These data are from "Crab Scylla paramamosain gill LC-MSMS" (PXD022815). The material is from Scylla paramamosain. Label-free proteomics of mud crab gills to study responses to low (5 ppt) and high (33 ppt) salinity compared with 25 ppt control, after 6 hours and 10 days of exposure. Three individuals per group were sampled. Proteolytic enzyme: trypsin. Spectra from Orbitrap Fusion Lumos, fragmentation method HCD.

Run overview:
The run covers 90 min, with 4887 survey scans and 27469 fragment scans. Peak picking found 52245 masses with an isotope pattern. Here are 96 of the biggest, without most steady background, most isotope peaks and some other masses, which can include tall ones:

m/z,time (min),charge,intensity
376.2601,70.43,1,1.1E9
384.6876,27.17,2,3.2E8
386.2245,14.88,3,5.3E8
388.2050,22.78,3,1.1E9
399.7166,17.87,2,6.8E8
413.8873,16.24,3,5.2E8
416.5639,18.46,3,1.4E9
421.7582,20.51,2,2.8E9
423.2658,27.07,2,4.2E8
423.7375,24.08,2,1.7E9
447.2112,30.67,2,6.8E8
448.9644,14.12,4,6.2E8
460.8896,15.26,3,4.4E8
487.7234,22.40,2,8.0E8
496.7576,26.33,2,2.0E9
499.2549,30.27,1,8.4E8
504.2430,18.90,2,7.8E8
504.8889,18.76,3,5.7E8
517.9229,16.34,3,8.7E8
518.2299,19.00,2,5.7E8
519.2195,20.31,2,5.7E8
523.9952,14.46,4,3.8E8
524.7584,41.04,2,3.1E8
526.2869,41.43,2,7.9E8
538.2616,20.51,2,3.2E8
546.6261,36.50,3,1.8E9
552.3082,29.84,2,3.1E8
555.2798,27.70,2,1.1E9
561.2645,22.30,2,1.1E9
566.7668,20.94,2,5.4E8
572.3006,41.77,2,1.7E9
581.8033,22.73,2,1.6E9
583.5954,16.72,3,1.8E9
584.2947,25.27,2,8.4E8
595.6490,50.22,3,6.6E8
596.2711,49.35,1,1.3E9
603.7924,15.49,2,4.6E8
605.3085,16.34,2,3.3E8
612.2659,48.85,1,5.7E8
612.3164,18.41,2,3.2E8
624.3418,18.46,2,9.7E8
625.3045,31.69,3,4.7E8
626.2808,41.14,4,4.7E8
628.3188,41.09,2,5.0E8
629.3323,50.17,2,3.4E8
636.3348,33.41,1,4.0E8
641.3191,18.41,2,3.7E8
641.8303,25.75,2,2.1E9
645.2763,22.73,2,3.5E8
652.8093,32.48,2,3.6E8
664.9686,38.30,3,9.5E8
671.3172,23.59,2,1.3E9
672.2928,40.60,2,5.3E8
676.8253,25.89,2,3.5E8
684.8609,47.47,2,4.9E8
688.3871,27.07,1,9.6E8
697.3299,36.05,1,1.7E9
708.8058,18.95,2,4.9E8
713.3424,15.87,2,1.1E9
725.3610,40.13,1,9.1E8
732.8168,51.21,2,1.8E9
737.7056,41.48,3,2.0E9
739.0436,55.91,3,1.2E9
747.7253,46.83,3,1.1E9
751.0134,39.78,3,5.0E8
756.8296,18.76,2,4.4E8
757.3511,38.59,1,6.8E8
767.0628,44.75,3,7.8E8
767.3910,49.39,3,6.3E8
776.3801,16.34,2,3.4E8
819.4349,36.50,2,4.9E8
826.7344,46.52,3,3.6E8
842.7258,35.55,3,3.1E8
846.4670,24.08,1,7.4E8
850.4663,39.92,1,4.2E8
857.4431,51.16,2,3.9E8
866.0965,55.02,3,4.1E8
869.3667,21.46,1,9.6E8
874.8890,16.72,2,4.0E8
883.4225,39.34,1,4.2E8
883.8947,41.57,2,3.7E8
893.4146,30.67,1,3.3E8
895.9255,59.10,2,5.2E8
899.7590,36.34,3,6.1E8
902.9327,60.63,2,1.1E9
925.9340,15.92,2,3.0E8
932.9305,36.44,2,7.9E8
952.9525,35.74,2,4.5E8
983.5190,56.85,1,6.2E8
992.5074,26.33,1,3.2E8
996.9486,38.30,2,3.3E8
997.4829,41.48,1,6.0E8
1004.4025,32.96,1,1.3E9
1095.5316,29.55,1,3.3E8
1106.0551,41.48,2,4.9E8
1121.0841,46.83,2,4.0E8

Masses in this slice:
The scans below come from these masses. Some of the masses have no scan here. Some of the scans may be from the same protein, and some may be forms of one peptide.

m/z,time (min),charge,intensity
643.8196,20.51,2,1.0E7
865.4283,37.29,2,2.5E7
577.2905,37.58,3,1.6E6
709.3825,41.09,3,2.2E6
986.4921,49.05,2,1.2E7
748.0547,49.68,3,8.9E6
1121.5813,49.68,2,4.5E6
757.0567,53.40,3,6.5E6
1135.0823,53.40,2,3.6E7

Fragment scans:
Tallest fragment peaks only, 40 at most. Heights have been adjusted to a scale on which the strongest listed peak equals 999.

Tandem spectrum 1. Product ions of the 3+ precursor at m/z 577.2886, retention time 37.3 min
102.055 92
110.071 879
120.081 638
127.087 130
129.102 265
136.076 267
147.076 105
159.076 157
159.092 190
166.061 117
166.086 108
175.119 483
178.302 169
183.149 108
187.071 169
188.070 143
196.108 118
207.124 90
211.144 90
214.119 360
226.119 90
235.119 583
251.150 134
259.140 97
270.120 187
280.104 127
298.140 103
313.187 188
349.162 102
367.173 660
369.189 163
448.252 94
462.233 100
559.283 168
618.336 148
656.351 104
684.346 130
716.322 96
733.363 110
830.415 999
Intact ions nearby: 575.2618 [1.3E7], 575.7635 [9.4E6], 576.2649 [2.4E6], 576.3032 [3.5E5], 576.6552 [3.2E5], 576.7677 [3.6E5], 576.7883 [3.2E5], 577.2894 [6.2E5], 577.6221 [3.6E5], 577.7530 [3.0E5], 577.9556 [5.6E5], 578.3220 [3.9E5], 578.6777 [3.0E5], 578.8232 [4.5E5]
Peak assignments: {"imm. F": 120.081, "y_1": 147.076, "a_2": 159.076, "b_2": 187.071, "internal-PDR": 369.189, "y_4": 462.233, "y_5": 618.336, "internal-PDRPAF": 684.346, "b_7": 716.322, "y_6": 733.363, "y_7": 830.415}
Top hit: DATQSNVAIPDRPAFQ (0.90)
From: Tyrosinase copper-binding domain-containing protein (O3P69_004988, A0AAW0UDF1)

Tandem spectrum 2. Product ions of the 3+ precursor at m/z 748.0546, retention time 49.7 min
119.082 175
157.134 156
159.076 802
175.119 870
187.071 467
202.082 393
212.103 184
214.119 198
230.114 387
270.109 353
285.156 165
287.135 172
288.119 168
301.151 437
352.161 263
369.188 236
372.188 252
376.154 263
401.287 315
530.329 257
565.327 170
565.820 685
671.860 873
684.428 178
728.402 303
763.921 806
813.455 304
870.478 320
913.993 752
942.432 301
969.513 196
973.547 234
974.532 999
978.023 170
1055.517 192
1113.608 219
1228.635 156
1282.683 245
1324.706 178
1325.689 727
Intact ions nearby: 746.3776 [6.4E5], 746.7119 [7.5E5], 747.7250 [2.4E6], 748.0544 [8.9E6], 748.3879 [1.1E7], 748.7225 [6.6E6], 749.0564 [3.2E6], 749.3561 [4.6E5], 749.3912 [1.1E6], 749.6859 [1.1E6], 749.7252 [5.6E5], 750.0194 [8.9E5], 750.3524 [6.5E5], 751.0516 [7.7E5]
Peak assignments: {"a_2": 159.076, "y_1": 175.119, "b_2": 187.071, "internal-SN": 202.082, "internal-TQ-H2O": 212.103, "internal-NV": 214.119, "internal-TQ": 230.114, "b_3-H2O": 270.109, "internal-NVA": 285.156, "b_3": 288.119, "internal-ATQ": 301.151, "internal-PDR": 369.188, "internal-SNVA": 372.188, "y_3": 401.287, "y_4": 530.329, "y_9(2+)": 565.820, "y_11(2+)": 671.860, "y_12(2+)": 728.402, "y_13(2+)": 763.921, "y_14(2+)": 813.455, "y_15(2+)": 870.478, "y_16(2+)": 913.993, "y_17-NH3(2+)": 969.513, "y_8": 974.532, "y_17(2+)": 978.023, "y_9-NH3": 1113.608, "y_10-NH3": 1228.635, "y_11-H2O": 1324.706, "y_11-NH3": 1325.689}
Top hit: DATQSNVAIPDRPAFQ[+0.9840]ELIR (0.95)
From: Tyrosinase copper-binding domain-containing protein (O3P69_004988, A0AAW0UDF1)

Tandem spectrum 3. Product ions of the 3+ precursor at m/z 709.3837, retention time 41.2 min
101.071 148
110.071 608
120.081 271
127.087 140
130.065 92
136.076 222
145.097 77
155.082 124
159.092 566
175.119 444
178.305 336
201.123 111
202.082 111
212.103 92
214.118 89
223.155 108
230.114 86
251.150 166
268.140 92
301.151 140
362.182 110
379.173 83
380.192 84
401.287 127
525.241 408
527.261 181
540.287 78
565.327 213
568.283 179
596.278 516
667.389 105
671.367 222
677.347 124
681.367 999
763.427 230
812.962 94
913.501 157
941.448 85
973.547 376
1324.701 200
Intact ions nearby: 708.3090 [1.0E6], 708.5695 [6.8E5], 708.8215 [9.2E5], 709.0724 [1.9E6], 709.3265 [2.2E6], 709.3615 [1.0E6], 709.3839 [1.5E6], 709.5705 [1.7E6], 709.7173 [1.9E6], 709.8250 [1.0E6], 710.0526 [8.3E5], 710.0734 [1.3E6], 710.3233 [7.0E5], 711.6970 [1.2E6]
Peak assignments: {"imm. Q": 101.071, "imm. F": 120.081, "a_2": 145.097, "b_2-H2O": 155.082, "y_1": 175.119, "b_3": 301.151, "y_3": 401.287, "y_9(2+)": 565.327, "y_11(2+)": 671.367, "y_13(2+)": 763.427, "y_14(2+)": 812.962, "y_16(2+)": 913.501, "y_8": 973.547, "y_11-NH3": 1324.701}
Top hit: ATQSNVAIPDRPAFQELIR (0.90)
From: Tyrosinase copper-binding domain-containing protein (O3P69_004988, A0AAW0UDF1)

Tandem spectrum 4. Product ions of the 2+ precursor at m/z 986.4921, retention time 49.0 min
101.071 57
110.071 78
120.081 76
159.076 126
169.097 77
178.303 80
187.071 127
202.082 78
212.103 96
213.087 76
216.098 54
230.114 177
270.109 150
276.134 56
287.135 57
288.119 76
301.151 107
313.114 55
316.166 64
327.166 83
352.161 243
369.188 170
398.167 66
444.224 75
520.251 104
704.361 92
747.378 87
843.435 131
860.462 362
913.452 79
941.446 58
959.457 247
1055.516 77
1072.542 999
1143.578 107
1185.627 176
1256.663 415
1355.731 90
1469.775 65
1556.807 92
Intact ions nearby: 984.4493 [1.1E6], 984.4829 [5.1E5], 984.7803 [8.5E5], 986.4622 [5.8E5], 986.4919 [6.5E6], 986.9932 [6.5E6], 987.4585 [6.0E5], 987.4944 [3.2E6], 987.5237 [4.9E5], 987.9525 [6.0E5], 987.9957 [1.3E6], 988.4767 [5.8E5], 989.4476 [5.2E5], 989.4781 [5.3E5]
Relative to scan 1, the neutral mass is about 242.13 Da heavier. The peaks in common include scan 1's b_2. Shifted by that mass: that scan's y_4 to 704.361 (y_6 here), y_5 to 860.462 (y_7 here), y_7 to 1072.542 (y_9 here).
Peak assignments: {"imm. Q": 101.071, "imm. F": 120.081, "a_2": 159.076, "internal-PA": 169.097, "b_2": 187.071, "internal-SN": 202.082, "internal-TQ-H2O": 212.103, "internal-PD": 213.087, "internal-QS": 216.098, "internal-TQ": 230.114, "b_3-H2O": 270.109, "internal-FQ": 276.134, "b_3": 288.119, "internal-ATQ": 301.151, "internal-PAF": 316.166, "internal-PDR": 369.188, "b_4-H2O": 398.167, "internal-PAFQ": 444.224, "y_6": 704.361, "y_7-NH3": 843.435, "y_7": 860.462, "y_9-NH3": 1055.516, "y_9": 1072.542, "y_10": 1185.627, "y_11": 1256.663, "y_12": 1355.731, "y_13": 1469.775, "y_14": 1556.807}
Top hit: DATQSNVAIPDRPAFQEL (0.99)
From: Tyrosinase copper-binding domain-containing protein (O3P69_004988, A0AAW0UDF1)

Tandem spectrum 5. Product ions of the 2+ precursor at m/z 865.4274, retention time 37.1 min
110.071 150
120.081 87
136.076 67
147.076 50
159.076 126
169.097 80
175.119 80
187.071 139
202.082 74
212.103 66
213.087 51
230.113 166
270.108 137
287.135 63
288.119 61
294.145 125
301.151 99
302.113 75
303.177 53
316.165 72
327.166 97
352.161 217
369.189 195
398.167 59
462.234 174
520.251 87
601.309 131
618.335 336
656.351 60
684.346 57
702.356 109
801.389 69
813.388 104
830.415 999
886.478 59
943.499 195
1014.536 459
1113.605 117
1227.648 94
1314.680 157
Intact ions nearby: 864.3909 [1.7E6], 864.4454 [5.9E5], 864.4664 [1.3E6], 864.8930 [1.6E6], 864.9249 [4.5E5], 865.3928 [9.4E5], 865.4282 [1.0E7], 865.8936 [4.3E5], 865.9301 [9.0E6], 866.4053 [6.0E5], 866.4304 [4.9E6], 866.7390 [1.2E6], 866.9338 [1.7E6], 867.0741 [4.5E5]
The same neutral mass as scan 1, at another charge and at about the same time. Recurring here: that scan's b_2, y_1, y_4, y_5 and y_7.
Peak assignments: {"imm. F": 120.081, "y_1": 147.076, "a_2": 159.076, "internal-PA": 169.097, "b_2": 187.071, "internal-SN": 202.082, "internal-TQ-H2O": 212.103, "internal-PD": 213.087, "internal-TQ": 230.113, "b_3-H2O": 270.108, "b_3": 288.119, "y_2": 294.145, "internal-ATQ": 301.151, "internal-PAF": 316.165, "internal-PDR": 369.189, "b_4-H2O": 398.167, "y_4": 462.234, "y_5-NH3": 601.309, "y_5": 618.335, "internal-PDRPAF": 684.346, "y_7-NH3": 813.388, "y_7": 830.415, "y_8": 943.499, "y_9": 1014.536, "y_10": 1113.605, "y_11": 1227.648, "y_12": 1314.680}
Top hit: DATQSNVAIPDRPAFQ (0.99)
From: Tyrosinase copper-binding domain-containing protein (O3P69_004988, A0AAW0UDF1)

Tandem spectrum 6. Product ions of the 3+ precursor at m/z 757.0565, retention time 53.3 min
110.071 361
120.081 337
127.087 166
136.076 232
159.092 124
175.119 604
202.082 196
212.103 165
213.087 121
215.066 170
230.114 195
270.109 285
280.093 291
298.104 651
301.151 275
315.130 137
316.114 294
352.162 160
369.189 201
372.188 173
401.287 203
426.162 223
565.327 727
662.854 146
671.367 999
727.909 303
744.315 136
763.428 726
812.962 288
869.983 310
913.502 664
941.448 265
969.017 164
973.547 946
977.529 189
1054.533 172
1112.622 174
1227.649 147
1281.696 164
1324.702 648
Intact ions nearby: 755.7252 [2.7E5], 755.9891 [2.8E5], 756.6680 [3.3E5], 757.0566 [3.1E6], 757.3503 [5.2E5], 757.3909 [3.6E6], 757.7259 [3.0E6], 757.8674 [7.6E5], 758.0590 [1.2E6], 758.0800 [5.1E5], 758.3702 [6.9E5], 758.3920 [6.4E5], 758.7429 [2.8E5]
Relative to scan 3, this peptide measures about 143.02 Da heavier. Shared peaks include scan 3's y_1, y_3, y_8, y_9(2+), y_11(2+), y_13(2+), y_14(2+) and y_16(2+).
Peak assignments: {"imm. F": 120.081, "y_1": 175.119, "internal-SN": 202.082, "internal-TQ-H2O": 212.103, "internal-PD": 213.087, "b_2": 215.066, "internal-TQ": 230.114, "b_3-H2O": 298.104, "internal-ATQ": 301.151, "b_3": 316.114, "internal-PDR": 369.189, "internal-SNVA": 372.188, "y_3": 401.287, "b_4-H2O": 426.162, "y_9(2+)": 565.327, "y_11-NH3(2+)": 662.854, "y_11(2+)": 671.367, "y_12(2+)": 727.909, "b_7": 744.315, "y_13(2+)": 763.428, "y_14(2+)": 812.962, "y_15(2+)": 869.983, "y_16(2+)": 913.502, "y_17-NH3(2+)": 969.017, "y_8": 973.547, "y_17(2+)": 977.529, "y_9-NH3": 1112.622, "y_10-NH3": 1227.649, "y_11-NH3": 1324.702}
Top hit: [+27.9949]-DATQSNVAIPDRPAFQELIR (0.85); alternatively anything else (0.15)
From: Tyrosinase copper-binding domain-containing protein (O3P69_004988, A0AAW0UDF1)

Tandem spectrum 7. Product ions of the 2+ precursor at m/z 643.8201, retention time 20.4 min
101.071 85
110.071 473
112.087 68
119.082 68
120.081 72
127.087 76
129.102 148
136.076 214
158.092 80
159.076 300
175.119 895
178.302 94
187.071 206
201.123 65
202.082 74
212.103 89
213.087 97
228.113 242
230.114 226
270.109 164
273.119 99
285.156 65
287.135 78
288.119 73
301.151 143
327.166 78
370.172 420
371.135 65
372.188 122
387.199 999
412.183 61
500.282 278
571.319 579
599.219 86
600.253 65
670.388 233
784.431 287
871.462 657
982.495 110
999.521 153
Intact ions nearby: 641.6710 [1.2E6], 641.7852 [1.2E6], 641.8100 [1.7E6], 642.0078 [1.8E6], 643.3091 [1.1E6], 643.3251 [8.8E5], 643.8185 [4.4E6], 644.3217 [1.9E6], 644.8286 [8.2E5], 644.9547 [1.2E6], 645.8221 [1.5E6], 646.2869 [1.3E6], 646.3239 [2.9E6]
Against scan 5, this peptide measures about 443.21 Da lighter. The peaks in common include scan 5's b_2 and b_3. Shifted by that mass: scan 5's y_5 to 175.119 (y_1 here), y_7 to 387.199 (y_3 here), y_8 to 500.282 (y_4 here), y_9 to 571.319 (y_5 here), y_10 to 670.388 (y_6 here).
Peak assignments: {"imm. Q": 101.071, "imm. R-NH3": 112.087, "y_1-NH3": 158.092, "a_2": 159.076, "y_1": 175.119, "b_2": 187.071, "internal-SN": 202.082, "internal-TQ-H2O": 212.103, "internal-PD": 213.087, "internal-TQ": 230.114, "b_3-H2O": 270.109, "y_2-NH3": 273.119, "internal-NVA": 285.156, "b_3": 288.119, "internal-ATQ": 301.151, "y_3-NH3": 370.172, "internal-SNVA": 372.188, "y_3": 387.199, "y_4": 500.282, "y_5": 571.319, "y_6": 670.388, "y_7": 784.431, "y_8": 871.462, "y_9-NH3": 982.495, "y_9": 999.521}
Top hit: DATQSNVAIPDR (0.99)
From: Tyrosinase copper-binding domain-containing protein (O3P69_004988, A0AAW0UDF1)

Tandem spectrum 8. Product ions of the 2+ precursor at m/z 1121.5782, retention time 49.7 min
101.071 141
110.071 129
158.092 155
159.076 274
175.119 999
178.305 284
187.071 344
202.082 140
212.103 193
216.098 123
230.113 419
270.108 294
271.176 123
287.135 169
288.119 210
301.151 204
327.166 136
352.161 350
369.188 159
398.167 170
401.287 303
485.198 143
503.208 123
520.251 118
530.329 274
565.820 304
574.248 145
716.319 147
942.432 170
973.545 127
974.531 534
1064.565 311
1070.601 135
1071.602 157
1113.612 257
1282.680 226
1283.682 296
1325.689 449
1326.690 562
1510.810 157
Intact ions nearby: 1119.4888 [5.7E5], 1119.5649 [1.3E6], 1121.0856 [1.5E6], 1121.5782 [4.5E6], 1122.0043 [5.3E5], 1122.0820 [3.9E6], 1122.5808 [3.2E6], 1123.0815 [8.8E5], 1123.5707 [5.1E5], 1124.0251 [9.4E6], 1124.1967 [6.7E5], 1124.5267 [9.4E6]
Same neutral mass as scan 2, at another charge and at about the same time. The peaks in common include scan 2's b_2, b_3, y_1, y_3, y_4 and y_8.
Peak assignments: {"imm. Q": 101.071, "y_1-NH3": 158.092, "a_2": 159.076, "y_1": 175.119, "b_2": 187.071, "internal-SN": 202.082, "internal-TQ-H2O": 212.103, "internal-QS": 216.098, "internal-TQ": 230.113, "b_3-H2O": 270.108, "y_2-NH3": 271.176, "b_3": 288.119, "internal-ATQ": 301.151, "internal-PDR": 369.188, "b_4-H2O": 398.167, "y_3": 401.287, "b_5-H2O": 485.198, "b_5": 503.208, "y_4": 530.329, "internal-PAFQ[+0.9840]E": 574.248, "b_7": 716.319, "y_8": 974.531, "y_9-NH3": 1113.612, "y_11-NH3": 1325.689, "y_11-NH3+i": 1326.690}
Top hit: DATQSNVAIPDRPAFQ[+0.9840]ELIR (0.85); alternatively anything else (0.15)
From: Tyrosinase copper-binding domain-containing protein (O3P69_004988, A0AAW0UDF1)

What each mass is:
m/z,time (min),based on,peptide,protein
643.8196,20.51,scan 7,DATQSNVAIPDR,Tyrosinase copper-binding domain-containing protein (A0AAW0UDF1)
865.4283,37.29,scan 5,DATQSNVAIPDRPAFQ,Tyrosinase copper-binding domain-containing protein (A0AAW0UDF1)
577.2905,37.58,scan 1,DATQSNVAIPDRPAFQ,Tyrosinase copper-binding domain-containing protein (A0AAW0UDF1)
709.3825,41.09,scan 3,ATQSNVAIPDRPAFQELIR,Tyrosinase copper-binding domain-containing protein (A0AAW0UDF1)
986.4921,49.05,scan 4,DATQSNVAIPDRPAFQEL,Tyrosinase copper-binding domain-containing protein (A0AAW0UDF1)
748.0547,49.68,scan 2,DATQSNVAIPDRPAFQ[+0.9840]ELIR,Tyrosinase copper-binding domain-containing protein (A0AAW0UDF1)
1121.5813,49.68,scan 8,DATQSNVAIPDRPAFQ[+0.9840]ELIR,Tyrosinase copper-binding domain-containing protein (A0AAW0UDF1)
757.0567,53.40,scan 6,[+27.9949]-DATQSNVAIPDRPAFQELIR,Tyrosinase copper-binding domain-containing protein (A0AAW0UDF1)
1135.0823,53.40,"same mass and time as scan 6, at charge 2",[+27.9949]-DATQSNVAIPDRPAFQELIR,Tyrosinase copper-binding domain-containing protein (A0AAW0UDF1)

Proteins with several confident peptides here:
- Scans 1, 2, 3, 4, 5, 6, 7 and 8: 5 peptides of Tyrosinase copper-binding domain-containing protein (O3P69_004988, A0AAW0UDF1). These scans cover residues 532-551 of its 834 residues.